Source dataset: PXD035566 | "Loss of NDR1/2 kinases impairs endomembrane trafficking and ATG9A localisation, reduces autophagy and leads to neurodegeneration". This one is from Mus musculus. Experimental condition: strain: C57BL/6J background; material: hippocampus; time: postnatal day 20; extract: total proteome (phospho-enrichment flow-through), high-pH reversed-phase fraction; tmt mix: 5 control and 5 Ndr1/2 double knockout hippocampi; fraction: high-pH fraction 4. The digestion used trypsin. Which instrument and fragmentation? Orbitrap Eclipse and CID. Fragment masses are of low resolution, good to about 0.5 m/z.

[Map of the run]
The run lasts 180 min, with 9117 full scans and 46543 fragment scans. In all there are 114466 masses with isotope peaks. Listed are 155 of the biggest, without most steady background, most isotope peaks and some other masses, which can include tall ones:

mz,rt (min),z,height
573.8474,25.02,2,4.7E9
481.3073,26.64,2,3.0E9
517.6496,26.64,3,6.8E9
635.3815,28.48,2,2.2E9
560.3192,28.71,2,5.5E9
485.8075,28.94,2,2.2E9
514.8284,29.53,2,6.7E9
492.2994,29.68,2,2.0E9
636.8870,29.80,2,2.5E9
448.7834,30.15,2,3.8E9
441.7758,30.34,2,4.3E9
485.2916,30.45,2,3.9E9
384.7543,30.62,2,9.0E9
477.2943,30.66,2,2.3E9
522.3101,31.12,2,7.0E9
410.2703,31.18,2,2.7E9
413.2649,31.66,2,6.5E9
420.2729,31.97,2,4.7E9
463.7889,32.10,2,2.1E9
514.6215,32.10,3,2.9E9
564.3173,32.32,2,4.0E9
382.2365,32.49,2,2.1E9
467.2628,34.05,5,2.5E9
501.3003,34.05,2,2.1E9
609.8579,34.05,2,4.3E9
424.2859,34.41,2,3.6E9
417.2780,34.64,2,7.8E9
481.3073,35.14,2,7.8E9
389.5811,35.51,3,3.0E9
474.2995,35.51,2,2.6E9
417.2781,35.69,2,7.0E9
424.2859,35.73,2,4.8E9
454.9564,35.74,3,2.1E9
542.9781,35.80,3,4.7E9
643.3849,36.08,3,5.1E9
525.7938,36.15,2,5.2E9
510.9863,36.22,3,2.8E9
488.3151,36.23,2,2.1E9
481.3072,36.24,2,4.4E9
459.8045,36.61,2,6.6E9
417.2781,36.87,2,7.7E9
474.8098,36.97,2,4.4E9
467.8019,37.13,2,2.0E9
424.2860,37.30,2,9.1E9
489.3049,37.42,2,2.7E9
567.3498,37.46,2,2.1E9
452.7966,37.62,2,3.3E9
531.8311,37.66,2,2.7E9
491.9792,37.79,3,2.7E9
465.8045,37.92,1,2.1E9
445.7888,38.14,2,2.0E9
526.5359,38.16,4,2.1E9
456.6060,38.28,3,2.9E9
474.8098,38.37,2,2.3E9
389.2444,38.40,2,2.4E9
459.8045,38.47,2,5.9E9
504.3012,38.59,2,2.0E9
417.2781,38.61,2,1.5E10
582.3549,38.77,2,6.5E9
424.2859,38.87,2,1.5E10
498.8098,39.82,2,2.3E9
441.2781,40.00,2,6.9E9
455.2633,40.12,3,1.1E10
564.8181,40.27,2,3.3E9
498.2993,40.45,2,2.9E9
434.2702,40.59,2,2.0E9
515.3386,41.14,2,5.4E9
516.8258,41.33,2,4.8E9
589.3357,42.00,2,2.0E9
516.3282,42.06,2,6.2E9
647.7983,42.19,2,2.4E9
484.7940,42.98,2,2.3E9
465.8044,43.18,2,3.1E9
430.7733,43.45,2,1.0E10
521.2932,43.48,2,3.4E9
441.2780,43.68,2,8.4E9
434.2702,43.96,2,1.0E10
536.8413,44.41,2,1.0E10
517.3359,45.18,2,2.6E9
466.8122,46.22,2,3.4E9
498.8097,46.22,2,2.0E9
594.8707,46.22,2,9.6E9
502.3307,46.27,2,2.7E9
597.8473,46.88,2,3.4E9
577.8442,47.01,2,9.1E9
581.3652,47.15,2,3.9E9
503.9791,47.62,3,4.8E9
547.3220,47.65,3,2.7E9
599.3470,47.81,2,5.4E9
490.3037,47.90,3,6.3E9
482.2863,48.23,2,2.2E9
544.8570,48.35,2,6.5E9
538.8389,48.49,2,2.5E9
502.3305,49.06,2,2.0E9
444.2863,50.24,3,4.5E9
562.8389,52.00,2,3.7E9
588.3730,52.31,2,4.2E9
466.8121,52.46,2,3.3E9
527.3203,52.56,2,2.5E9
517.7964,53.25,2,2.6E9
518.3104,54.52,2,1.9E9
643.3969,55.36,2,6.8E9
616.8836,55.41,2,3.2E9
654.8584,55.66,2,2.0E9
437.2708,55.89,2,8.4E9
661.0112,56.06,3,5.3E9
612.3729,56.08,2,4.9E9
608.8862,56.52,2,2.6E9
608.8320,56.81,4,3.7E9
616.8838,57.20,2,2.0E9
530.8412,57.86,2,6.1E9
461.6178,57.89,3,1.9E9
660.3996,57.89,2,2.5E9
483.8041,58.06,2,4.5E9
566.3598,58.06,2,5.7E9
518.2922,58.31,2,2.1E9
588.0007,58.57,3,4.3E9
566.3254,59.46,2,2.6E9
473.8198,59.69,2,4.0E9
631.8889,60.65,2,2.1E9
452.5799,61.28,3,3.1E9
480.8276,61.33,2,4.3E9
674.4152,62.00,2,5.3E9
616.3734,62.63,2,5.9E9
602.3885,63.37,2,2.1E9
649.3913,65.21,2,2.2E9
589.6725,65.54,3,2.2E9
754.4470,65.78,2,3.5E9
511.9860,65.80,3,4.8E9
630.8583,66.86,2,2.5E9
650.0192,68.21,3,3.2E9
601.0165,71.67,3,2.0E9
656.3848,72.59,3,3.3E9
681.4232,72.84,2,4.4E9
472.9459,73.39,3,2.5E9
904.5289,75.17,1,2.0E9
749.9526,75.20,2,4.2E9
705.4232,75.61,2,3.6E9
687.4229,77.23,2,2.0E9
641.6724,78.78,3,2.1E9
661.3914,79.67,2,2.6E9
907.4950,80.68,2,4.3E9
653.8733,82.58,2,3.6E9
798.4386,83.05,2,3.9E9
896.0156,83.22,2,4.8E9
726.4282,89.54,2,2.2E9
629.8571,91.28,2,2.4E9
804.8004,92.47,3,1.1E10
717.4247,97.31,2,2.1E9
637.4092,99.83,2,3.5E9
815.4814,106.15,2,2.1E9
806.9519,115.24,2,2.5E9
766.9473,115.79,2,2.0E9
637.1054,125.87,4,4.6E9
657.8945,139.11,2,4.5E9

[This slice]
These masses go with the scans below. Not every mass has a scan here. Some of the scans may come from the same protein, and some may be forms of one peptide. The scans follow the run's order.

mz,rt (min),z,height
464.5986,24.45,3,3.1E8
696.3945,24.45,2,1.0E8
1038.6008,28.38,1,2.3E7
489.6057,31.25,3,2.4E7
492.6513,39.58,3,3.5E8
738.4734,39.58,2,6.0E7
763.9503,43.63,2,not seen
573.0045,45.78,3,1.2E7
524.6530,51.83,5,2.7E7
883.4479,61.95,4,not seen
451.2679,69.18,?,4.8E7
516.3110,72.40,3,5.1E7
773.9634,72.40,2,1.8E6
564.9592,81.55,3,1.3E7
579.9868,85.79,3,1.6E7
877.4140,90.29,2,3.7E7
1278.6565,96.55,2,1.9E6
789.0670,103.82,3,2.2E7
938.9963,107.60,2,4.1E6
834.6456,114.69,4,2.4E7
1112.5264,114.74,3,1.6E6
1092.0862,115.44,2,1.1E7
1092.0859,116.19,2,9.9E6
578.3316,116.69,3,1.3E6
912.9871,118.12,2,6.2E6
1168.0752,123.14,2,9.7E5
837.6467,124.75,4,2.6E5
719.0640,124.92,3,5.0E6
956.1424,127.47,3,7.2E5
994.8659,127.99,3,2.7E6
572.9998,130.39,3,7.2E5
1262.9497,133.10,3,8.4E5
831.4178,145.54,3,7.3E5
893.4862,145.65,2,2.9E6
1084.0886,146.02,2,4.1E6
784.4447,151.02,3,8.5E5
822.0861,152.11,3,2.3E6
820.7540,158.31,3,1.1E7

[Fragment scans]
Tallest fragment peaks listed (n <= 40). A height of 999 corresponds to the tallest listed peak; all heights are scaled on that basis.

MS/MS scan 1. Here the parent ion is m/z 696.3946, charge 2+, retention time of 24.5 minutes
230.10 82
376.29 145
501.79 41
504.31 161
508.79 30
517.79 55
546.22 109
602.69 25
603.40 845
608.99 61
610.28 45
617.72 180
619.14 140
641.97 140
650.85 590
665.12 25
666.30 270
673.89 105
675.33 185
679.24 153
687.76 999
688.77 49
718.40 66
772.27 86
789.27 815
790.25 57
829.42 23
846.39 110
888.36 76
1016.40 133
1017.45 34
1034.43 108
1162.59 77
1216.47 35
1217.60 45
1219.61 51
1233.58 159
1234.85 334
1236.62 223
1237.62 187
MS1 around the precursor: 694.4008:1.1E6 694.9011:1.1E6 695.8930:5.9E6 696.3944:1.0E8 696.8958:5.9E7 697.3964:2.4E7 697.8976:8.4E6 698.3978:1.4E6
Peak identities:
| m/z | ion |
|---|---|
| 376.29 | y1 |
| 501.79 | y6++ |
| 504.31 | y2 |
| 508.79 | b6++ |
| 546.22 | b2 |
| 603.40 | y3 |
| 687.76 | parent-H2O++ |
| 718.40 | y4 |
| 772.27 | b4-NH3 |
| 789.27 | b4 |
| 790.25 | b4 isotope |
| 829.42 | y5-NH3 |
| 846.39 | y5 |
| 888.36 | b5 |
| 1016.40 | b6 |
| 1017.45 | b6 isotope |
Candidate sequences:
#1 (+229.16)-C(+57.02)RQDVQK(+229.16) | 99%

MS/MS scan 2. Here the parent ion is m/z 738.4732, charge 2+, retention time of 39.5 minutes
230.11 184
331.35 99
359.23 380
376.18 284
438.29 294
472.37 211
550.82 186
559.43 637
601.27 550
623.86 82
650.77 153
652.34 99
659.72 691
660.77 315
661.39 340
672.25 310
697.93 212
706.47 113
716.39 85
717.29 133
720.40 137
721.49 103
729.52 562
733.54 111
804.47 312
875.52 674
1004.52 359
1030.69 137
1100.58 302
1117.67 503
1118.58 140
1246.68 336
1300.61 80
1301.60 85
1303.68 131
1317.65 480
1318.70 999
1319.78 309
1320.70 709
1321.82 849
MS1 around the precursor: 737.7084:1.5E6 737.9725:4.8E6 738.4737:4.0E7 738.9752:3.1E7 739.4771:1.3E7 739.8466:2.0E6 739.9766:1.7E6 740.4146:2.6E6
Peak identities:
| m/z | ion |
|---|---|
| 359.23 | b1 |
| 376.18 | y1 |
| 438.29 | y4++ |
| 472.37 | b2 |
| 559.43 | y6++ |
| 601.27 | b3 |
| 672.25 | b4 |
| 716.39 | y2-NH3 |
| 729.52 | parent-H2O++ |
| 733.54 | y2 |
| 804.47 | y3 |
| 875.52 | y4 |
| 1004.52 | y5 |
| 1100.58 | b6 |
| 1117.67 | y6 |
| 1118.58 | y6 isotope |
Candidate sequences:
#1 (+229.16)-ELEAAK(+229.16)K(+229.16) | 99%

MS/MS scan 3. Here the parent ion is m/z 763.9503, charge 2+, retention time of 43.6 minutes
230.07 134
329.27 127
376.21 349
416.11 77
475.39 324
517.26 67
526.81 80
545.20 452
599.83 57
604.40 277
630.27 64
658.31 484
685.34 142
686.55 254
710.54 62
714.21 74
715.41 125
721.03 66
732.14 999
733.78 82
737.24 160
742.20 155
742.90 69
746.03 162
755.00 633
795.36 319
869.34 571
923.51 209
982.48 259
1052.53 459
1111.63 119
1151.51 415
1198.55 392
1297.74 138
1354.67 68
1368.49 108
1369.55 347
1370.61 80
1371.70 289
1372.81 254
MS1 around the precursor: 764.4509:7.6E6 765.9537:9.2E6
Peak identities:
| m/z | ion |
|---|---|
| 329.27 | b1 |
| 376.21 | y1 |
| 416.11 | b2 |
| 475.39 | y2 |
| 517.26 | a3 |
| 526.81 | b7++ |
| 545.20 | b3 |
| 599.83 | y8++ |
| 604.40 | y3 |
| 630.27 | a4 |
| 658.31 | b4 |
| 714.21 | y4-H2O |
| 715.41 | y4-NH3 |
| 755.00 | parent-H2O++ |
| 795.36 | b5 |
| 869.34 | y5 |
| 923.51 | b6 |
| 982.48 | y6 |
| 1052.53 | b7 |
| 1111.63 | y7 |
| 1151.51 | b8 |
| 1198.55 | y8 |
Candidate sequences:
#1 (+229.16)-VSELHQEVK(+229.16) | 99%

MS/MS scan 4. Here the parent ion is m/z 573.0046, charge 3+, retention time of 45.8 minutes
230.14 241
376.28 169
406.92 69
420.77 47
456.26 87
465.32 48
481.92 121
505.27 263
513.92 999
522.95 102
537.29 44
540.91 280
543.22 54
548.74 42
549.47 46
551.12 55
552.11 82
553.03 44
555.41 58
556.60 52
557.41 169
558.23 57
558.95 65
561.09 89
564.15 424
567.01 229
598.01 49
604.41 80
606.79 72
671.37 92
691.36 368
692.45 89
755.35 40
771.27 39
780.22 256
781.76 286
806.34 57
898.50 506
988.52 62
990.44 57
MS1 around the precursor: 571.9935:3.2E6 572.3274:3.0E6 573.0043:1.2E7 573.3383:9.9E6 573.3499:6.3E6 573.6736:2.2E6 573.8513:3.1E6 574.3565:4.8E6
Peak identities:
| m/z | ion |
|---|---|
| 376.28 | y1 |
| 420.77 | b5++ |
| 456.26 | b6++ |
| 505.27 | y2 |
| 513.92 | b7++ |
| 557.41 | b8++ |
| 567.01 | parent-H2O+++ |
| 598.01 | b9-H2O++ |
| 604.41 | y3 |
| 606.79 | b9++ |
| 671.37 | b10++ |
| 691.36 | y4 |
| 692.45 | y4 isotope |
| 806.34 | y5 |
Candidate sequences:
#1 (+229.16)-IRQNVADSVEK(+229.16) | 99%

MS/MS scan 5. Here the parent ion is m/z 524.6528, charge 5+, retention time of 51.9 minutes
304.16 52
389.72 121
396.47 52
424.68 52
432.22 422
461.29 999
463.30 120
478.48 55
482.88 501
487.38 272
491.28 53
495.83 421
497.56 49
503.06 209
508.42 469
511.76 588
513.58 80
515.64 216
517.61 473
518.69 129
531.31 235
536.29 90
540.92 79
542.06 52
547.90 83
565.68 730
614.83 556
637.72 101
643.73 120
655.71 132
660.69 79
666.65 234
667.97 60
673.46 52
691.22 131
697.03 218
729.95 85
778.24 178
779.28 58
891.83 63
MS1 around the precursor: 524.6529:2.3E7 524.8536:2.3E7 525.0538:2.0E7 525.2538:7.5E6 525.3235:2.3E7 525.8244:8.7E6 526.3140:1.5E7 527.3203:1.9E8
Peak identities:
| m/z | ion |
|---|---|
| 304.16 | y2 |
| 389.72 | y6++ |
| 432.22 | y3 |
| 463.30 | y7++ |
| 531.31 | y4 |
| 565.68 | b12+++ |
| 614.83 | b13+++ |
| 643.73 | b14+++ |
| 667.97 | b9-H2O++ |
| 673.46 | y5-H2O |
| 691.22 | y5 |
| 697.03 | b15+++ |
| 778.24 | y6 |
| 779.28 | y6 isotope |
Candidate sequences:
#1 (+229.16)-RIDDGHRLC(+57.02)NDLM(+15.99)SC(+57.02)VQER | 90%

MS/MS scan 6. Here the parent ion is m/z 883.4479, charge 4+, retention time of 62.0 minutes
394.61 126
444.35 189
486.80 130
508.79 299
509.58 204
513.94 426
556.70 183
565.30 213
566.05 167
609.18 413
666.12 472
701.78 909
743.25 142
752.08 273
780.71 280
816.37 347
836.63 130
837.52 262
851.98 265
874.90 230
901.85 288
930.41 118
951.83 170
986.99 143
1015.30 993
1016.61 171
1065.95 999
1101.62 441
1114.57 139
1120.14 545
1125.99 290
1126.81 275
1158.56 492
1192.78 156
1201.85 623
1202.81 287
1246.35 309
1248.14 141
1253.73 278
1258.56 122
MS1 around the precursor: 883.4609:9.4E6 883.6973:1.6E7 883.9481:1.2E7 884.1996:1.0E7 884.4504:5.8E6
Peak identities:
| m/z | ion |
|---|---|
| 394.61 | b3++ |
| 508.79 | b6++ |
| 513.94 | y9++ |
| 565.30 | b7++ |
| 609.18 | b8++ or y5-H2O |
| 666.12 | b9++ |
| 701.78 | b10++ |
| 752.08 | b11++ |
| 780.71 | b12++ |
| 816.37 | b13++ |
| 901.85 | y17++ |
| 1015.30 | y20++ or b17-H2O++ |
| 1016.61 | b6 |
| 1065.95 | y21++ |
| 1192.78 | y24-H2O++ |
| 1201.85 | y24++ |
| 1258.56 | y25++ |
Candidate sequences:
#1 (+229.16)-K(+229.16)AEGATLSNATGAVESTSQAGDRGSVSSYDR | 90%

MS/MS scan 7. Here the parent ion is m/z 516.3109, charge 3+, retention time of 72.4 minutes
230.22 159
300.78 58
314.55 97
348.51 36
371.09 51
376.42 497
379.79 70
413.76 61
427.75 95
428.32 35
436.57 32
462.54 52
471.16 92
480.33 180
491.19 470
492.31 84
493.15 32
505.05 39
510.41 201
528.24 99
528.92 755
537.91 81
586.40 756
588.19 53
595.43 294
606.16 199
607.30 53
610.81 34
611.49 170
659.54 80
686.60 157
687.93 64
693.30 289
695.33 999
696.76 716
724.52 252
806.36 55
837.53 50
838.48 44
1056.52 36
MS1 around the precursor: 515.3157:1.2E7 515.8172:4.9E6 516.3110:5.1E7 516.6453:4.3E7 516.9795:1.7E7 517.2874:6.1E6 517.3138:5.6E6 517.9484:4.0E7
Peak identities:
| m/z | ion |
|---|---|
| 314.55 | b3++ |
| 371.09 | b4++ |
| 376.42 | y1 |
| 427.75 | b5++ |
| 471.16 | b6++ or a2 |
| 491.19 | y2 |
| 492.31 | y2 isotope |
| 510.41 | parent-H2O+++ |
| 528.92 | b7++ |
| 586.40 | b8++ |
| 588.19 | y3-H2O |
| 606.16 | y3 |
| 607.30 | y3 isotope |
| 693.30 | y4 |
| 806.36 | y5 |
| 837.53 | b5-NH3 |
| 1056.52 | b7 |
Candidate sequences:
#1 (+229.16)-IREILSDDK(+229.16) | 99%

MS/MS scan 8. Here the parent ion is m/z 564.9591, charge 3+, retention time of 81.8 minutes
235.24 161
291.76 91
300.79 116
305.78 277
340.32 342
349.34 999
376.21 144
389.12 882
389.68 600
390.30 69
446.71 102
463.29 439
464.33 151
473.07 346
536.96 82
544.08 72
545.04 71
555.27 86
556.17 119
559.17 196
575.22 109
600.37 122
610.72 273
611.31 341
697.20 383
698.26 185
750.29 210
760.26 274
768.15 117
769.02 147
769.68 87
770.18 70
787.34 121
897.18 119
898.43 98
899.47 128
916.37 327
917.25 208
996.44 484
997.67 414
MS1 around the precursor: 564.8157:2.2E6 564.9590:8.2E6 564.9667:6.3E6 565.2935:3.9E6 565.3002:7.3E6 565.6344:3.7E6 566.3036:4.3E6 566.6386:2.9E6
Peak identities:
| m/z | ion |
|---|---|
| 446.71 | y6++ |
| 473.07 | b3 |
| 544.08 | b4 |
| 559.17 | parent-H2O+++ |
| 575.22 | y8++ |
| 611.31 | y9++ |
| 898.43 | b7-H2O |
| 916.37 | b7 |
| 917.25 | b7 isotope |
Candidate sequences:
#1 (+229.16)-GADAQEDLRWFR | 90%

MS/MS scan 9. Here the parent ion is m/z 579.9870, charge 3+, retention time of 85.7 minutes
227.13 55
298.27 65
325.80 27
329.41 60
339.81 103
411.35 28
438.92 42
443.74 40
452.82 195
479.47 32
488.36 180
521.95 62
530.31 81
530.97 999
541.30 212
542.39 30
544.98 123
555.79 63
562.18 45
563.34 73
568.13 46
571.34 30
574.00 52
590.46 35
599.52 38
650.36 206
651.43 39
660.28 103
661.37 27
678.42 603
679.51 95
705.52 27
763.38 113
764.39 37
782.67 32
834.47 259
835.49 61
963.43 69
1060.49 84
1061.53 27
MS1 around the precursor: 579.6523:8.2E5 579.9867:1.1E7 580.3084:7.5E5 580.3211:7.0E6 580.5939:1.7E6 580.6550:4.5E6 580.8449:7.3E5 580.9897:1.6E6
Peak identities:
| m/z | ion |
|---|---|
| 325.80 | y5++ |
| 329.41 | b1 |
| 339.81 | b4++ |
| 443.74 | b6-H2O++ |
| 452.82 | b6++ |
| 488.36 | b7++ |
| 530.97 | y9++ |
| 541.30 | b3 |
| 542.39 | b3 isotope |
| 544.98 | b8++ |
| 563.34 | y4 |
| 599.52 | y10++ |
| 650.36 | y5 |
| 651.43 | y5 isotope |
| 660.28 | b4-H2O |
| 661.37 | b4-H2O isotope |
| 678.42 | b4 |
| 679.51 | b4 isotope |
| 705.52 | y12++ |
| 763.38 | y6 |
| 764.39 | y6 isotope |
| 782.67 | b12++ |
| 834.47 | y7 |
| 835.49 | y7 isotope |
| 963.43 | y8 |
| 1060.49 | y9 |
| 1061.53 | y9 isotope |
Candidate sequences:
#1 (+229.16)-VPDHPEALSFQIR | 99%

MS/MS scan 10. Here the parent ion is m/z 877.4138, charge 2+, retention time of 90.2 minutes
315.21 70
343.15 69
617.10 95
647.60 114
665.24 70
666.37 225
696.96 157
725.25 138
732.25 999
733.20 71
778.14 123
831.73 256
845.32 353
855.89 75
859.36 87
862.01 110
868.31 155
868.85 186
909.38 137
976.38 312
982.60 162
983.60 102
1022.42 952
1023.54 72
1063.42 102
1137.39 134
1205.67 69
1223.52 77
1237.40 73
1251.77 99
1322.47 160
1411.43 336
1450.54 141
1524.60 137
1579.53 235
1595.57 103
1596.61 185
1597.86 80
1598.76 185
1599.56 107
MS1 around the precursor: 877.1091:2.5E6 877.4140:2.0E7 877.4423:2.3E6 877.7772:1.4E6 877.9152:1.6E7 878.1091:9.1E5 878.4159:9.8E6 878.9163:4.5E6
Peak identities:
| m/z | ion |
|---|---|
| 315.21 | a1 |
| 343.15 | b1 |
| 617.10 | b3 or y10-H2O++ |
| 732.25 | b4 |
| 733.20 | b4 isotope |
| 778.14 | y6 |
| 845.32 | b5 |
| 868.31 | parent-H2O++ |
| 909.38 | y7 |
| 976.38 | b6 |
| 1022.42 | y8 |
| 1023.54 | y8 isotope |
| 1063.42 | b7 |
| 1137.39 | y9 |
| 1223.52 | b8 |
| 1322.47 | b9 |
| 1411.43 | y11 |
| 1450.54 | b10 |
| 1579.53 | b11 |
Candidate sequences:
#1 (+229.16)-LC(+57.02)NDLMSC(+57.02)VQER | 99%

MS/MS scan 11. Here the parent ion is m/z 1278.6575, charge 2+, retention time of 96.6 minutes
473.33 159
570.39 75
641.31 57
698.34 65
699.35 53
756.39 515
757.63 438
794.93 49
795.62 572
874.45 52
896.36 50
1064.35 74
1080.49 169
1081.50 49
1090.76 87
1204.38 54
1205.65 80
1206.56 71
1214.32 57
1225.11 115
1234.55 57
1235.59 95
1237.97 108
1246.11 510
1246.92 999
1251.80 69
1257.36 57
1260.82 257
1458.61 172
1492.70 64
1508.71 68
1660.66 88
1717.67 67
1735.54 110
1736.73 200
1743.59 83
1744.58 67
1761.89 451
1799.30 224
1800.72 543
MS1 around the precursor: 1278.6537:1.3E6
Peak identities:
| m/z | ion |
|---|---|
| 473.33 | y2 |
| 698.34 | y4 |
| 795.62 | y5 |
| 874.45 | b5 |
| 896.36 | y6 |
| 1080.49 | y7-H2O |
| 1090.76 | y17-H2O++ |
| 1458.61 | b11 |
| 1508.71 | y11 |
| 1660.66 | b12 |
| 1743.59 | b13-H2O |
| 1744.58 | b13-H2O isotope |
| 1761.89 | b13 |
Candidate sequences:
#1 (+229.16)-EWSLESSPAQNW(+15.99)TPPQPK(+229.16) | 40%

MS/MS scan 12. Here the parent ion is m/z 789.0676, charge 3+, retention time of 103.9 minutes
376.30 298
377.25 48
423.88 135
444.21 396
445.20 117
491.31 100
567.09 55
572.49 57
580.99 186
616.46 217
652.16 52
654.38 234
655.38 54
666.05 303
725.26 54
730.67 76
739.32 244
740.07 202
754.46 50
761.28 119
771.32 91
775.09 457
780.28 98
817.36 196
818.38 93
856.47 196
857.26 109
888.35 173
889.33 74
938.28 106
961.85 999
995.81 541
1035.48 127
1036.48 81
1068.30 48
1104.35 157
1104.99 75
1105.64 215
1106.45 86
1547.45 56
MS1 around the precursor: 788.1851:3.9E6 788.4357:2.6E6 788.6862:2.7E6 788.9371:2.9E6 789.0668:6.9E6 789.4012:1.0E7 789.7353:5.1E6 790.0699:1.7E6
Peak identities:
| m/z | ion |
|---|---|
| 376.30 | y1 |
| 377.25 | y1 isotope |
| 423.88 | b5++ |
| 444.21 | b2 |
| 445.20 | b2 isotope |
| 491.31 | y2 |
| 580.99 | b8++ |
| 616.46 | b9++ |
| 654.38 | y3 |
| 655.38 | y3 isotope |
| 666.05 | b10++ |
| 739.32 | b11++ |
| 775.09 | b12++ |
| 817.36 | y4 |
| 818.38 | y4 isotope |
| 856.47 | b13++ |
| 888.35 | y5 |
| 889.33 | y5 isotope |
| 938.28 | b14++ |
| 961.85 | y14++ |
| 995.81 | b15++ |
| 1035.48 | y6 |
| 1036.48 | y6 isotope |
Candidate sequences:
#1 (+229.16)-VDMRDGQEAVFAYYDK(+229.16) | 99%

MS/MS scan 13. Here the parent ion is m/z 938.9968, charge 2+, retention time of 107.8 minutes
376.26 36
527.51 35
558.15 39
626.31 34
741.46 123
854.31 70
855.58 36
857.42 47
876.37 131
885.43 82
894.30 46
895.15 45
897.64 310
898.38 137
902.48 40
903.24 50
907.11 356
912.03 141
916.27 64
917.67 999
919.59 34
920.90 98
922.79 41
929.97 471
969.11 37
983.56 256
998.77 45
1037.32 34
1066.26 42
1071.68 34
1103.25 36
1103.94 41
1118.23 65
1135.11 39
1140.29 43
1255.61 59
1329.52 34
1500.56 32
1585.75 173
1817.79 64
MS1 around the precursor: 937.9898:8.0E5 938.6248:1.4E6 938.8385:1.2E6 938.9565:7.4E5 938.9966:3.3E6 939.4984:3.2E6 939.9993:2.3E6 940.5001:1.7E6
Peak identities:
| m/z | ion |
|---|---|
| 527.51 | b3 |
| 741.46 | b5 |
| 854.31 | b6 |
| 876.37 | y8-H2O |
| 894.30 | y8 |
| 929.97 | parent-H2O++ |
| 983.56 | b7 |
| 1585.75 | b13-H2O |
Candidate sequences:
#1 (+229.16)-AILVDLEP(+15.99)GTM(+15.99)DSVR | 30%

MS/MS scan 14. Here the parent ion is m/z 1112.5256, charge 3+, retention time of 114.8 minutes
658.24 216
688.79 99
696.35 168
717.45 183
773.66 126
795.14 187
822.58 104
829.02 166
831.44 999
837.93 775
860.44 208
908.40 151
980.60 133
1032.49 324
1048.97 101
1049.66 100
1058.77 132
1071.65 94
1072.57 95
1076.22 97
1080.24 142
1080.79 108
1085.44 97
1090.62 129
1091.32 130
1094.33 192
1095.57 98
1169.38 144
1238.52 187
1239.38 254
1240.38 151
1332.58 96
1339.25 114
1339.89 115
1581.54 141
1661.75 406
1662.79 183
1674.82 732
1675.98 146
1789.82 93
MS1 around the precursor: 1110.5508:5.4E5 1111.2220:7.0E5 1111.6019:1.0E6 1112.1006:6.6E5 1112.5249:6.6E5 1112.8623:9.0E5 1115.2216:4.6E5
Peak identities:
| m/z | ion |
|---|---|
| 658.24 | y5 |
| 688.79 | b9++ |
| 696.35 | b3 |
| 717.45 | b10++ |
| 829.02 | y15-H2O++ |
| 831.44 | b12++ |
| 837.93 | y15++ |
| 860.44 | y7 |
| 908.40 | b5 |
| 980.60 | y18++ |
| 1032.49 | y9 |
| 1048.97 | y19++ |
| 1169.38 | y10 |
| 1238.52 | b20++ |
| 1239.38 | b8 |
| 1240.38 | b8 isotope |
| 1332.58 | y11 |
| 1339.89 | b22++ |
| 1581.54 | b26++ |
| 1661.75 | b12 |
| 1662.79 | b12 isotope |
| 1674.82 | y15 |
| 1675.98 | y15 isotope |
| 1789.82 | y16 |
Candidate sequences:
#1 (+229.16)-FW(+3.99)EVISDEHGIDPTGSYHGDSDLQLER | 85%

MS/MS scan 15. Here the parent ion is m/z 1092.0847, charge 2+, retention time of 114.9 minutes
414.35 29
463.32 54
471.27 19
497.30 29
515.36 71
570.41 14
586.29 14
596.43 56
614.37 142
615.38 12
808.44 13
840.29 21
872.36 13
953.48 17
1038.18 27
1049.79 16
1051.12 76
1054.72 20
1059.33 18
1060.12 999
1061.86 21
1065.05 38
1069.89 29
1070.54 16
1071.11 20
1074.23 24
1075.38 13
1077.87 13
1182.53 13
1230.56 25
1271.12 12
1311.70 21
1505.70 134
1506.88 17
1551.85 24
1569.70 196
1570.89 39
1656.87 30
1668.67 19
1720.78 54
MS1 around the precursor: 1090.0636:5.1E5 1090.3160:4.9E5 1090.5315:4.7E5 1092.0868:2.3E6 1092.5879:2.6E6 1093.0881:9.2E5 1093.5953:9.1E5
Peak identities:
| m/z | ion |
|---|---|
| 414.35 | b2 |
| 463.32 | y2 |
| 497.30 | b3-H2O |
| 515.36 | b3 |
| 596.43 | b4-H2O |
| 614.37 | b4 |
| 615.38 | b4 isotope |
| 872.36 | y5 |
| 953.48 | b7 |
| 1054.72 | b8 |
| 1230.56 | y8 |
| 1311.70 | b10 |
| 1551.85 | y11-H2O |
| 1569.70 | y11 |
| 1570.89 | y11 isotope |
| 1720.78 | b13 |
Candidate sequences:
#1 (+229.16)-ALTVPELTQQ(+0.98)M(+15.99)FDSK(+229.16) | 90%
#2 (+229.16)-ALTVPELTQ(+0.98)QM(+15.99)FDSK(+229.16) | 10%

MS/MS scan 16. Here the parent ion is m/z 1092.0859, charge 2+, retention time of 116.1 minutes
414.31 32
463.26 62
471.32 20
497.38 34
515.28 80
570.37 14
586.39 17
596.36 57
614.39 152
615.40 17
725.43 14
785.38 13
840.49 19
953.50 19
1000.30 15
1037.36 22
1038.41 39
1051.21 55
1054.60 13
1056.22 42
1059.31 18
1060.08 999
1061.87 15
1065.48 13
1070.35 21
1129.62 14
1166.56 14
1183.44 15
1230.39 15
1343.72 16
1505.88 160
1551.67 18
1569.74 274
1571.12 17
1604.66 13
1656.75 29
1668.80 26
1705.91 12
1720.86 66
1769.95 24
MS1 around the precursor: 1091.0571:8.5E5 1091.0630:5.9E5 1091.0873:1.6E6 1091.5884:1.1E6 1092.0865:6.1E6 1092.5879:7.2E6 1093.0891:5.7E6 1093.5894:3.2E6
Same precursor as scan 15. A modification may sit on another residue here, which would move the fragments between the two sites. Recurring here: scan 15's b2, b3, b4, b8, b13, y2 and y11.
Peak identities:
| m/z | ion |
|---|---|
| 414.31 | b2 |
| 463.26 | y2 |
| 497.38 | b3-H2O |
| 515.28 | b3 |
| 596.36 | b4-H2O |
| 614.39 | b4 |
| 615.40 | b4 isotope |
| 725.43 | y4 |
| 840.49 | b6 |
| 1054.60 | b8 |
| 1569.74 | y11 |
| 1668.80 | y12 |
| 1720.86 | b13 |
| 1769.95 | y13 |
Candidate sequences:
#1 (+229.16)-ALTVPELTQ(+0.98)QM(+15.99)FDSK(+229.16) | 98%

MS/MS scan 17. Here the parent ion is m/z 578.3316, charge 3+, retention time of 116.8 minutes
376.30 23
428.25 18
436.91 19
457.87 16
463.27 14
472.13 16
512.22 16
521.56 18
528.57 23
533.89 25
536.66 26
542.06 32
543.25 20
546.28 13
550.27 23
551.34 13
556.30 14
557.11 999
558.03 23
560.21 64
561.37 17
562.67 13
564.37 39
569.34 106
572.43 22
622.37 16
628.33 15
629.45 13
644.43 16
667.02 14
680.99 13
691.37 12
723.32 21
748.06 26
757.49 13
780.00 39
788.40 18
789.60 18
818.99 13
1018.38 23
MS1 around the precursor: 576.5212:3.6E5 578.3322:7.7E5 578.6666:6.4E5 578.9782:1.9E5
Peak identities:
| m/z | ion |
|---|---|
| 569.34 | y5-H2O |
| 572.43 | parent-H2O+++ |
| 723.32 | b10++ |
| 780.00 | b11++ |
Candidate sequences:
#1 (+229.16)-IEM(+15.99)LEREVSLLR | 90%

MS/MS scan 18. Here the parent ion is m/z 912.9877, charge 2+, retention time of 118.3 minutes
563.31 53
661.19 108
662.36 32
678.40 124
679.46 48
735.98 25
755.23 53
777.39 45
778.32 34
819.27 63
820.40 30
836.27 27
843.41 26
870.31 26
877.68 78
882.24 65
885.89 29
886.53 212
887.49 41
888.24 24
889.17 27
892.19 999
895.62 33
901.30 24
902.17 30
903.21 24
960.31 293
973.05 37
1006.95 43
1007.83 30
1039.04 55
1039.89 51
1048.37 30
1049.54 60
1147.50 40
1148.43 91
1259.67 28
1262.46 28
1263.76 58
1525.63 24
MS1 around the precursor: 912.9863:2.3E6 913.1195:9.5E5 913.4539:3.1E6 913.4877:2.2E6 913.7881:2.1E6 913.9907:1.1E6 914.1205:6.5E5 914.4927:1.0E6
Peak identities:
| m/z | ion |
|---|---|
| 563.31 | b3 |
| 661.19 | b4-NH3 |
| 662.36 | b4-NH3 isotope |
| 678.40 | b4 |
| 679.46 | b4 isotope |
| 777.39 | b5 |
| 1147.50 | y10 |
Candidate sequences:
#1 (+229.16)-AFDDVPVVQIYSSR | 90%

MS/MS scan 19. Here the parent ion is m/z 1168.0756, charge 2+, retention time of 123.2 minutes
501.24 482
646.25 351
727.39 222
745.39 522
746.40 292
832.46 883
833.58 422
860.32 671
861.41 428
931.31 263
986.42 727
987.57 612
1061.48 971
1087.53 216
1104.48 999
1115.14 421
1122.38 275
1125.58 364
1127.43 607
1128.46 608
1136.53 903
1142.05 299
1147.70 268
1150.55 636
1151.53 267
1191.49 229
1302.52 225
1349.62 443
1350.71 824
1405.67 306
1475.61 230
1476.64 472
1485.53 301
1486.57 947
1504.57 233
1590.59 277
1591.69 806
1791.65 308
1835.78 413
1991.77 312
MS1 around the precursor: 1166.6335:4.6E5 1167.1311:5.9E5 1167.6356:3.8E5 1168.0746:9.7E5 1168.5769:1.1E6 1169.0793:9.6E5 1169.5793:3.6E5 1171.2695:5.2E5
Peak identities:
| m/z | ion |
|---|---|
| 501.24 | y3 |
| 646.25 | b4 |
| 727.39 | b5-H2O |
| 745.39 | b5 |
| 746.40 | b5 isotope |
| 832.46 | b6 |
| 833.58 | b6 isotope |
| 860.32 | y6 |
| 861.41 | y6 isotope |
| 931.31 | y7 |
| 1127.43 | y9 |
| 1191.49 | b9-NH3 |
| 1475.61 | b12 |
| 1590.59 | y13 |
Candidate sequences:
#1 (+229.16)-DSLTVSW(+15.99)SSPVAPFDYYR | 35%

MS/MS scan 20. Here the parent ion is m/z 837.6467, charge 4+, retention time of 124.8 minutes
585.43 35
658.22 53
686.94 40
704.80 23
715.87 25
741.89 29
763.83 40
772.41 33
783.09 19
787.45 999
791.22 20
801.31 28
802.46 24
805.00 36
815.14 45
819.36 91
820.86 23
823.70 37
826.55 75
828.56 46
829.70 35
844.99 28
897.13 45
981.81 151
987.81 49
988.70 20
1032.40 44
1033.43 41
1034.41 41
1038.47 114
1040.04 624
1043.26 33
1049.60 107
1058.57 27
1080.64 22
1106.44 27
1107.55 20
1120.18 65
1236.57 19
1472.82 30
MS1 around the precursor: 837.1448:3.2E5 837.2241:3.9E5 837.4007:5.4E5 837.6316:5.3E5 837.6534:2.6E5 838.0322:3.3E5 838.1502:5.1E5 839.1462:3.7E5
Peak identities:
| m/z | ion |
|---|---|
| 585.43 | y10++ |
| 686.94 | b9++ |
| 1032.40 | y9 |
| 1106.44 | b7 |
| 1107.55 | b7 isotope |
Candidate sequences:
#1 (+229.16)-FWEVISDEHGIDP(+15.99)TGSYHGDSDLQLER | 25%
#2 (+229.16)-FWEVISDEHGIDPTGSYH(+15.99)GDSDLQLER | 10%

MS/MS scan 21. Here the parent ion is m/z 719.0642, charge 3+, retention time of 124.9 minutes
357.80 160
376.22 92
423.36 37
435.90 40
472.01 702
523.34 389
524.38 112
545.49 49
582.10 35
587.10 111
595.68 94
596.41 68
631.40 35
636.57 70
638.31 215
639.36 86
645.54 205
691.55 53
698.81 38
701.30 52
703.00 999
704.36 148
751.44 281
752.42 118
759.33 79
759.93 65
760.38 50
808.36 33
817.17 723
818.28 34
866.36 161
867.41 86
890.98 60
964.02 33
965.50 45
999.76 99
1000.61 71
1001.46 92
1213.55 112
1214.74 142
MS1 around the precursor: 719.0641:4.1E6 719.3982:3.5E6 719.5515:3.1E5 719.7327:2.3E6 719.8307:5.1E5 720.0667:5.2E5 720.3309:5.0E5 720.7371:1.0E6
Peak identities:
| m/z | ion |
|---|---|
| 357.80 | b4++ |
| 376.22 | y1 |
| 472.01 | b6++ |
| 523.34 | y2 |
| 524.38 | y2 isotope |
| 545.49 | b7++ |
| 587.10 | b8-H2O++ or b8-NH3++ |
| 595.68 | b8++ |
| 638.31 | y3 |
| 639.36 | y3 isotope |
| 645.54 | b9++ |
| 703.00 | b10++ |
| 751.44 | y4 |
| 752.42 | y4 isotope |
| 759.33 | b11++ |
| 817.17 | b12++ |
| 866.36 | y5 |
| 867.41 | y5 isotope |
| 965.50 | y6 |
| 1213.55 | y8 |
Candidate sequences:
#1 (+229.16)-NVRDLDFTVDLDFK(+229.16) | 99%

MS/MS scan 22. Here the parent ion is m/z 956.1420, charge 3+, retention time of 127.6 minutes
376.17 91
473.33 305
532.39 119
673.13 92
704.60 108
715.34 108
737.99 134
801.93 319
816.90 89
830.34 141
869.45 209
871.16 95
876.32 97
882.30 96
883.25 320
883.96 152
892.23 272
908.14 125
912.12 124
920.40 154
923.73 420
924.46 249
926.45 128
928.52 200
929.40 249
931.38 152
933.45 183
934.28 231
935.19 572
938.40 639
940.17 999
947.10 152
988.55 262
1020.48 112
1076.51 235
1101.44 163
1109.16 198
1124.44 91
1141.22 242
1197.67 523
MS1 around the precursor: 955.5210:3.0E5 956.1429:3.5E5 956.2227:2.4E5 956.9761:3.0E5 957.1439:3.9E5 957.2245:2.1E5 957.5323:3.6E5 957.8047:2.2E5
Peak identities:
| m/z | ion |
|---|---|
| 376.17 | y1 |
| 473.33 | y2 |
| 673.13 | b9++ |
| 715.34 | y4 |
| 737.99 | b10++ |
| 801.93 | b11++ |
| 830.34 | y5 |
| 883.25 | b12++ |
| 931.38 | y6 |
| 940.17 | b13++ |
| 988.55 | y7 |
| 1076.51 | b16++ |
| 1101.44 | y8 |
| 1141.22 | b17++ |
| 1197.67 | b18++ |
Candidate sequences:
#1 (+229.16)-M(+15.99)GC(+57.02)WSIEHVEQYLGTDELPK(+229.16) | 99%

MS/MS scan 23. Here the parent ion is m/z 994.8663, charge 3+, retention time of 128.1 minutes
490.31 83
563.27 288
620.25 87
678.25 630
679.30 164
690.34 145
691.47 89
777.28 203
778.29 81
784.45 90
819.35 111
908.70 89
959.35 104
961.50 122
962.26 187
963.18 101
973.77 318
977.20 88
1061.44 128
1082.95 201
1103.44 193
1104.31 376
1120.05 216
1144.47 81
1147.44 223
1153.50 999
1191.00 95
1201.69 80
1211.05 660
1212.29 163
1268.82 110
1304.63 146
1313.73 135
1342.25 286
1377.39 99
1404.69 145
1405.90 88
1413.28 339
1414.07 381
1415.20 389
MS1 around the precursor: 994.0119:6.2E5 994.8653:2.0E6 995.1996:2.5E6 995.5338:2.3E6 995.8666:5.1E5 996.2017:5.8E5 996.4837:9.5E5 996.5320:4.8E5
Relative to scan 18, this peptide measures about 1157.62 Da heavier. Recurring here: that scan's b3, b4 and b5.
Peak identities:
| m/z | ion |
|---|---|
| 490.31 | y2 |
| 563.27 | b3 |
| 678.25 | b4 |
| 679.30 | b4 isotope |
| 690.34 | y4 |
| 777.28 | b5 |
| 778.29 | b5 isotope |
| 819.35 | y5 |
| 961.50 | b15++ |
| 1061.44 | y7 |
| 1082.95 | b17++ |
| 1103.44 | y17++ |
| 1147.44 | b18++ |
| 1153.50 | y18++ |
| 1191.00 | b19++ |
| 1201.69 | y19-H2O++ |
| 1211.05 | y19++ |
| 1304.63 | b21++ |
| 1313.73 | b10 |
Candidate sequences:
#1 (+229.16)-AFDDVPVVQIYSSRDLEESINK(+229.16) | 99%

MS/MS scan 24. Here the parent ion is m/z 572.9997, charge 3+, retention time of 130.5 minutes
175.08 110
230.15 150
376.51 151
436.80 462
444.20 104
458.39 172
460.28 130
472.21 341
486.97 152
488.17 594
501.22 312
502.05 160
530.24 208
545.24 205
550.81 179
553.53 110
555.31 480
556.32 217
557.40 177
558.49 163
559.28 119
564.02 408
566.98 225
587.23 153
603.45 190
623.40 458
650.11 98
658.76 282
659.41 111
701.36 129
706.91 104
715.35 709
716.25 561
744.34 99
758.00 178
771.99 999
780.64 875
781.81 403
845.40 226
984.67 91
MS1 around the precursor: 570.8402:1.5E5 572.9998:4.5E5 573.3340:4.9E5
Peak identities:
| m/z | ion |
|---|---|
| 175.08 | y1 |
| 436.80 | y7++ |
| 444.20 | a2 |
| 472.21 | b2 |
| 488.17 | y4 |
| 501.22 | y8++ or b6++ |
| 566.98 | parent-H2O+++ |
| 587.23 | y5 |
| 623.40 | y10++ |
| 658.76 | b9++ |
| 715.35 | b10++ |
| 771.99 | b11++ |
| 845.40 | b5 |
Candidate sequences:
#1 (+229.16)-IEMLEREVSLLR | 99%

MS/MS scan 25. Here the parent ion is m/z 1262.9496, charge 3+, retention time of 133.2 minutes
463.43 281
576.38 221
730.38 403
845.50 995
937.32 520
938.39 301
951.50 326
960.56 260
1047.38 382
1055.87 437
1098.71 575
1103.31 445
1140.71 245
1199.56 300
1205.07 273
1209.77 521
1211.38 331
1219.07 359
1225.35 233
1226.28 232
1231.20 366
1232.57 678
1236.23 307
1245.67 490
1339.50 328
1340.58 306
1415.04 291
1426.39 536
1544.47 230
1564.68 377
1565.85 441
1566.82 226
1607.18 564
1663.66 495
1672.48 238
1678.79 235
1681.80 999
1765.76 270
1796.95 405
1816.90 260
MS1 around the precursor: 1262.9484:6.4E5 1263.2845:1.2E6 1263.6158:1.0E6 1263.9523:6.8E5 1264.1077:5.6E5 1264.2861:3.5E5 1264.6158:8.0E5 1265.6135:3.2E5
Peak identities:
| m/z | ion |
|---|---|
| 463.43 | y2 |
| 576.38 | y3 |
| 937.32 | b6 |
| 938.39 | b6 isotope |
| 951.50 | y18++ |
| 960.56 | y7 |
| 1055.87 | b16++ |
| 1140.71 | b18++ |
| 1339.50 | b9 |
| 1340.58 | b9 isotope |
| 1564.68 | y15 |
| 1565.85 | y15 isotope |
| 1607.18 | y29++ |
Candidate sequences:
#1 (+229.16)-ESESC(+57.02)DC(+57.02)LQ(+0.98)GFQLTHSLGGGTGSGMGTLLISK(+229.16) | 40%
#2 (+229.16)-ESESC(+57.02)DC(+57.02)LQGFQ(+0.98)LTHSLGGGTGSGMGTLLISK(+229.16) | 30%

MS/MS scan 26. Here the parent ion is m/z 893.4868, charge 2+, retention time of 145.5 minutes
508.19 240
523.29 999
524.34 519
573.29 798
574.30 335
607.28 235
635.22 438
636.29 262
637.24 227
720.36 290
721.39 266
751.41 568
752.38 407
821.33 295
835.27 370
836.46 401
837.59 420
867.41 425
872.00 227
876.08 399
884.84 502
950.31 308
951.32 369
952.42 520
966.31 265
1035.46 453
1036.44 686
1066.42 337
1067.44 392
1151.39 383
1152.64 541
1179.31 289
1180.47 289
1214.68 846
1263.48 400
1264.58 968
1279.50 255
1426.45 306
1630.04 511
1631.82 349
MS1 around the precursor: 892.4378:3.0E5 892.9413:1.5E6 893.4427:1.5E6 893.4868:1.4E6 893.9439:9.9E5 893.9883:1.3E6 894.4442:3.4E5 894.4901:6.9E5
Peak identities:
| m/z | ion |
|---|---|
| 523.29 | y2 |
| 573.29 | b3 |
| 574.30 | b3 isotope |
| 607.28 | y8++ |
| 720.36 | b4 |
| 751.41 | y4 |
| 821.33 | b5 |
| 1035.46 | b7 |
| 1066.42 | y7 |
| 1263.48 | b9 |
Candidate sequences:
#1 (+229.16)-DLDFTVDLDFK(+229.16) | 99%

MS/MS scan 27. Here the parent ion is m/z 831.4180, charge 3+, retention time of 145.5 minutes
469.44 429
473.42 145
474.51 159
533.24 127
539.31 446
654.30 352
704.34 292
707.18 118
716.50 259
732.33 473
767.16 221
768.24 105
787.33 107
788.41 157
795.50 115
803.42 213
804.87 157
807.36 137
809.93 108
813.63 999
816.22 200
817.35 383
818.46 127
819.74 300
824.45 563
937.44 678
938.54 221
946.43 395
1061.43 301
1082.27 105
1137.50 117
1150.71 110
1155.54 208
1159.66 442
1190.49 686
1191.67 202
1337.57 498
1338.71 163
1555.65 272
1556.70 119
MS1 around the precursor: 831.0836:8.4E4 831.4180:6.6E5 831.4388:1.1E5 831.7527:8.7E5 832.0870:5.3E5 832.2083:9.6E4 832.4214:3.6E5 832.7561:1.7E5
Peak identities:
| m/z | ion |
|---|---|
| 469.44 | y8++ |
| 533.24 | b3 |
| 539.31 | y4 |
| 654.30 | y5 |
| 704.34 | b5 |
| 716.50 | y11++ |
| 807.36 | y7-NH3 |
| 817.35 | b6 |
| 818.46 | b6 isotope |
| 824.45 | y7 |
| 937.44 | y8 |
| 938.54 | y8 isotope |
| 946.43 | b7 |
| 1061.43 | b8 |
| 1082.27 | y18++ or b17-H2O++ |
| 1137.50 | y9-H2O |
| 1150.71 | b18-H2O++ |
| 1155.54 | y9 |
| 1159.66 | b18++ |
| 1190.49 | b9 |
| 1191.67 | b9 isotope |
| 1337.57 | b10 |
| 1338.71 | b10 isotope |
| 1555.65 | b11 |
| 1556.70 | b11 isotope |
Candidate sequences:
#1 (+229.16)-VGFGNLEDEFW(+31.99)LGLDNIHR | 90%

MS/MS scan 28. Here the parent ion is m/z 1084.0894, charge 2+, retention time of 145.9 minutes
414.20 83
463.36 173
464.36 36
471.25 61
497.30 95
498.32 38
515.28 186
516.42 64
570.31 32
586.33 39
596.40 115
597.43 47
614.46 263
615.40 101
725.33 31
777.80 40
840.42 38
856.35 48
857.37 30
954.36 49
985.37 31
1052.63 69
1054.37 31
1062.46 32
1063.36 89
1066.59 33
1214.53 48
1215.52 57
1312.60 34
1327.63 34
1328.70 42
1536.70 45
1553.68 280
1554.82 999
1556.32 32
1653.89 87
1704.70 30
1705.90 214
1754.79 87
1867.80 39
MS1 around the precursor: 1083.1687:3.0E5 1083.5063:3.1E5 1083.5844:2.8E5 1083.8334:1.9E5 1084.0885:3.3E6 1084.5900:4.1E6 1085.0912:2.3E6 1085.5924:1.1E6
Against scan 15, this peptide measures about 15.99 Da lighter. Recurring here: scan 15's b2, b3, b4 and y2. Moved by the same mass: that scan's b13 to 1704.70, y5 to 856.35, y8 to 1214.53, y11 to 1553.68.
Peak identities:
| m/z | ion |
|---|---|
| 414.20 | b2 |
| 463.36 | y2 |
| 464.36 | y2 isotope |
| 497.30 | b3-H2O |
| 498.32 | b3-H2O isotope |
| 515.28 | b3 |
| 516.42 | b3 isotope |
| 586.33 | a4 |
| 596.40 | b4-H2O |
| 597.43 | b4-H2O isotope |
| 614.46 | b4 |
| 615.40 | b4 isotope |
| 725.33 | y4 |
| 777.80 | y11++ |
| 840.42 | b6 |
| 856.35 | y5 |
| 857.37 | y5 isotope |
| 985.37 | y6 |
| 1214.53 | y8 |
| 1327.63 | y9 |
| 1536.70 | y11-NH3 |
| 1553.68 | y11 |
| 1704.70 | b13 |
Candidate sequences:
#1 (+229.16)-ALTVPELTQQ(+0.98)MFDSK(+229.16) | 90%
#2 (+229.16)-ALTVPELTQ(+0.98)QMFDSK(+229.16) | 5%

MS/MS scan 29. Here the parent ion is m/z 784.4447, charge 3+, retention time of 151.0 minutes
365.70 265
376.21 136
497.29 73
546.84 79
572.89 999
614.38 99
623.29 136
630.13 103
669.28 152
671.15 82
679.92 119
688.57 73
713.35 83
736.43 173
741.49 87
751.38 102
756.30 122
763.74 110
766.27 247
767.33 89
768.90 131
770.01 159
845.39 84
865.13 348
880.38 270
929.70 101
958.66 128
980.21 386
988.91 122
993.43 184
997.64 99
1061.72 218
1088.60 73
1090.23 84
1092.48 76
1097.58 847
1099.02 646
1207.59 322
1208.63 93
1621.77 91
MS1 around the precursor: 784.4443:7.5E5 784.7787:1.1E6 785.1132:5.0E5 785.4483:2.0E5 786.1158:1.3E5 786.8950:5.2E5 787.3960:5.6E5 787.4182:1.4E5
Peak identities:
| m/z | ion |
|---|---|
| 365.70 | y4++ |
| 376.21 | y1 |
| 497.29 | b7++ |
| 546.84 | b8++ |
| 572.89 | y8++ |
| 614.38 | y3-NH3 |
| 623.29 | b3 |
| 630.13 | y9++ |
| 679.92 | y10++ |
| 688.57 | b11-H2O++ |
| 736.43 | y11++ |
| 751.38 | b5 |
| 845.39 | y5 |
| 865.13 | y14++ |
| 880.38 | b6 |
| 929.70 | y15++ |
| 958.66 | y6 |
| 980.21 | y16++ |
| 988.91 | b16++ |
| 993.43 | b7 |
| 1092.48 | b8 |
| 1207.59 | b9 |
| 1208.63 | b9 isotope |
| 1621.77 | b13 |
Candidate sequences:
#1 (+229.16)-YTEGAELVDSVLDVVRK(+229.16) | 99%

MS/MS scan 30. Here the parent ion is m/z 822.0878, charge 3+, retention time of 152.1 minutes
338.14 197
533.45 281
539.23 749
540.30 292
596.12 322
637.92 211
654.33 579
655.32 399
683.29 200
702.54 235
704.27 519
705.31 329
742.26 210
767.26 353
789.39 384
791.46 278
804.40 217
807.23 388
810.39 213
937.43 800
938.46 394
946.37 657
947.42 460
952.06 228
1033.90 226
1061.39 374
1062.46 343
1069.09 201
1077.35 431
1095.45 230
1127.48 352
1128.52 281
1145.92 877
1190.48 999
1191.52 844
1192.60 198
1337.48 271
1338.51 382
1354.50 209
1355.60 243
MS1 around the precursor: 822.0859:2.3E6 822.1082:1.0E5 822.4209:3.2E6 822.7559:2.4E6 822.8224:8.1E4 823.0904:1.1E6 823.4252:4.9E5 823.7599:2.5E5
Relative to scan 27, the neutral mass is about 27.99 Da lighter. The peaks in common include that scan's b5, b7, b8, b9, b10, y4, y5 and y8. Shifted by that mass, divided by the ion's charge: that scan's b18++ to 1145.92, y9 to 1127.48, y11++ to 702.54.
Peak identities:
| m/z | ion |
|---|---|
| 539.23 | y4 |
| 540.30 | y4 isotope |
| 596.12 | b9++ |
| 637.92 | y10++ |
| 654.33 | y5 |
| 702.54 | y11++ |
| 704.27 | b5 |
| 767.26 | y6 |
| 937.43 | y8 |
| 938.46 | y8 isotope |
| 946.37 | b7 |
| 947.42 | b7 isotope |
| 1061.39 | b8 |
| 1077.35 | b17++ |
| 1127.48 | y9 |
| 1128.52 | y9 isotope |
| 1145.92 | b18++ |
| 1190.48 | b9 |
| 1191.52 | b9 isotope |
| 1337.48 | b10 |
Candidate sequences:
#1 (+229.16)-VGFGNLEDEFW(+3.99)LGLDNIHR | 90%

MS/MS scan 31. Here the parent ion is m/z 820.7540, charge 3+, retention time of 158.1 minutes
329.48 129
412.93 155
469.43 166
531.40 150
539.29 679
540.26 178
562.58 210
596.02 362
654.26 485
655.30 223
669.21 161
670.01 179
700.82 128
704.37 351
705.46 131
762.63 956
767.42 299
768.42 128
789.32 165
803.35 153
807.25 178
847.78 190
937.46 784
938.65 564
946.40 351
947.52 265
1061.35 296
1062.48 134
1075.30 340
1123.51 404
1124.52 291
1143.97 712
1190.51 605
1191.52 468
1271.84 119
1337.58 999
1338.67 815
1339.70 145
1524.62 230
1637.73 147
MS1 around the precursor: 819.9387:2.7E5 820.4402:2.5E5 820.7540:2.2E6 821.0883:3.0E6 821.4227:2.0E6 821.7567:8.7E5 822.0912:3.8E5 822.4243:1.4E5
Relative to scan 30, the neutral mass is about 4.00 Da lighter. The peaks in common include that scan's b8, b9, b9++, b10, y4, y5, y6 and y8. Moved by the same mass, divided by the ion's charge: scan 30's b17++ to 1075.30, b18++ to 1143.97, y9 to 1123.51, y11++ to 700.82.
Peak identities:
| m/z | ion |
|---|---|
| 412.93 | y7++ |
| 469.43 | y8++ |
| 531.40 | b8++ |
| 539.29 | y4 |
| 540.26 | y4 isotope |
| 562.58 | y9++ |
| 596.02 | b9++ |
| 654.26 | y5 |
| 655.30 | y5 isotope |
| 669.21 | b10++ |
| 700.82 | y11++ |
| 704.37 | b5 |
| 705.46 | b5 isotope |
| 762.63 | b11++ |
| 767.42 | y6 |
| 768.42 | y6 isotope |
| 789.32 | a6 |
| 807.25 | y7-NH3 |
| 847.78 | b13++ |
| 937.46 | y8 |
| 938.65 | y8 isotope |
| 946.40 | b7 |
| 947.52 | b7 isotope |
| 1061.35 | b8 |
| 1062.48 | b8 isotope |
| 1075.30 | b17++ |
| 1123.51 | y9 |
| 1124.52 | y9 isotope |
| 1143.97 | b18++ |
| 1190.51 | b9 |
| 1191.52 | b9 isotope |
| 1337.58 | b10 |
| 1338.67 | b10 isotope |
Candidate sequences:
#1 (+229.16)-VGFGNLEDEFWLGLDNIHR | 99%

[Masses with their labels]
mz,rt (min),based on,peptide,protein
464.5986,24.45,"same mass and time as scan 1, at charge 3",(+229.16)-C(+57.02)RQDVQK(+229.16),Pacsin1
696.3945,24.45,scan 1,(+229.16)-C(+57.02)RQDVQK(+229.16),Pacsin1
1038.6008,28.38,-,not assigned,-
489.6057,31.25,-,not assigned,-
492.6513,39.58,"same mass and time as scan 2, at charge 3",(+229.16)-ELEAAK(+229.16)K(+229.16),Pacsin1 (or a close relative)
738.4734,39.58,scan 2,(+229.16)-ELEAAK(+229.16)K(+229.16),Pacsin1 (or a close relative)
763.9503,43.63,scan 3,(+229.16)-VSELHQEVK(+229.16),Pacsin1
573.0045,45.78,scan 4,(+229.16)-IRQNVADSVEK(+229.16),Prex1
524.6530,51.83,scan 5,(+229.16)-RIDDGHRLC(+57.02)NDLM(+15.99)SC(+57.02)VQER,Pacsin1
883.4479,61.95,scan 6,(+229.16)-K(+229.16)AEGATLSNATGAVESTSQAGDRGSVSSYDR,Pacsin1
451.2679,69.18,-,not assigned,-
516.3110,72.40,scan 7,(+229.16)-IREILSDDK(+229.16),Clasp1 (or a close relative)
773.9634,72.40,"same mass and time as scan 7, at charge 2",(+229.16)-IREILSDDK(+229.16),Clasp1 (or a close relative)
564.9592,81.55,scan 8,(+229.16)-GADAQEDLRWFR,Pacsin1
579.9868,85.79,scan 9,(+229.16)-VPDHPEALSFQIR,Prex1
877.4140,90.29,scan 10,(+229.16)-LC(+57.02)NDLMSC(+57.02)VQER,Pacsin1
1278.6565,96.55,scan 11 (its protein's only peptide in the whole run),(+229.16)-EWSLESSPAQNW(+15.99)TPPQPK(+229.16) (only a guess),"Arfgap1, if the peptide is right (rests on one peptide)"
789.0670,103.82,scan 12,(+229.16)-VDMRDGQEAVFAYYDK(+229.16),Tnr
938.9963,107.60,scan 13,(+229.16)-AILVDLEP(+15.99)GTM(+15.99)DSVR (only a guess),"Tubb2a (or a close relative), if the peptide is right"
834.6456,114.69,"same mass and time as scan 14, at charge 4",(+229.16)-FW(+3.99)EVISDEHGIDPTGSYHGDSDLQLER,Tubb2a (or a close relative)
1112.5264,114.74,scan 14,(+229.16)-FW(+3.99)EVISDEHGIDPTGSYHGDSDLQLER,Tubb2a (or a close relative)
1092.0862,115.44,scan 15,(+229.16)-ALTVPELTQQ(+0.98)M(+15.99)FDSK(+229.16) (site uncertain),Tubb2a (or a close relative)
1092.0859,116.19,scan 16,(+229.16)-ALTVPELTQ(+0.98)QM(+15.99)FDSK(+229.16),Tubb2a (or a close relative)
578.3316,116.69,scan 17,(+229.16)-IEM(+15.99)LEREVSLLR,Tnr
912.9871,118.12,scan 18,(+229.16)-AFDDVPVVQIYSSR,Clasp1
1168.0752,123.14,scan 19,(+229.16)-DSLTVSW(+15.99)SSPVAPFDYYR (only a guess),"Tnr, if the peptide is right"
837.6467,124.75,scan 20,(+229.16)-FWEVISDEHGIDP(+15.99)TGSYHGDSDLQLER (only a guess),"Tubb2a (or a close relative), if the peptide is right"
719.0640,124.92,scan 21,(+229.16)-NVRDLDFTVDLDFK(+229.16),Prmt8
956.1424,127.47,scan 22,(+229.16)-M(+15.99)GC(+57.02)WSIEHVEQYLGTDELPK(+229.16),Hectd1
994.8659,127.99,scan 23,(+229.16)-AFDDVPVVQIYSSRDLEESINK(+229.16),Clasp1
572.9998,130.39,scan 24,(+229.16)-IEMLEREVSLLR,Tnr
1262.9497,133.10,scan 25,(+229.16)-ESESC(+57.02)DC(+57.02)LQ(+0.98)GFQLTHSLGGGTGSGMGTLLISK(+229.16) (only a guess),"Tubb2a (or a close relative), if the peptide is right"
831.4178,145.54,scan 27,(+229.16)-VGFGNLEDEFW(+31.99)LGLDNIHR,Tnr
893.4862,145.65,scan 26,(+229.16)-DLDFTVDLDFK(+229.16),Prmt8
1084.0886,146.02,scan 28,(+229.16)-ALTVPELTQQ(+0.98)MFDSK(+229.16) (site uncertain),Tubb2a (or a close relative)
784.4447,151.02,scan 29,(+229.16)-YTEGAELVDSVLDVVRK(+229.16),Tubb2a (or a close relative)
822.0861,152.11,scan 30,(+229.16)-VGFGNLEDEFW(+3.99)LGLDNIHR,Tnr
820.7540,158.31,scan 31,(+229.16)-VGFGNLEDEFWLGLDNIHR,Tnr

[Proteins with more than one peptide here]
- Scans 1, 2, 3, 5, 6, 8 and 10: 7 peptides of Protein kinase C and casein kinase substrate in neurons protein 1 (Pacsin1, Q61644). These scans cover residues 28-46, 91-99, 149-155, 195-201, 274-285 and 319-349 of its 441 residues. 1 of the peptides could also come from a close relative.
- Scans 4 and 9: 2 peptides of Phosphatidylinositol 3,4,5-trisphosphate-dependent Rac exchanger 1 protein (Prex1, Q69ZK0). These scans cover residues 74-84 and 707-719 of its 1650 residues.
- Scans 7, 18 and 23: 3 peptides of CLIP-associating protein 1 (Clasp1, Q80TV8). These scans cover residues 305-335 of its 1535 residues. 1 of the peptides could also come from a close relative.
- Scans 12, 17, 24, 27, 30 and 31: 3 peptides of Tenascin-R (Tnr, Q8BYI9). These scans cover residues 141-152, 1199-1217 and 1228-1243 of its 1358 residues. Scan 19 may belong here too.
- Scans 14, 15, 16, 28 and 29: 3 peptides of Tubulin beta-2A chain (Tubb2a, Q7TMM9). These scans cover residues 20-46, 106-122 and 283-297 of its 445 residues. Each could also come from a close relative. Scans 13, 20 and 25 may belong here too.
- Scans 21 and 26: 2 peptides of Protein arginine N-methyltransferase 8 (Prmt8, Q6PAK3). These scans cover residues 366-379 of its 394 residues.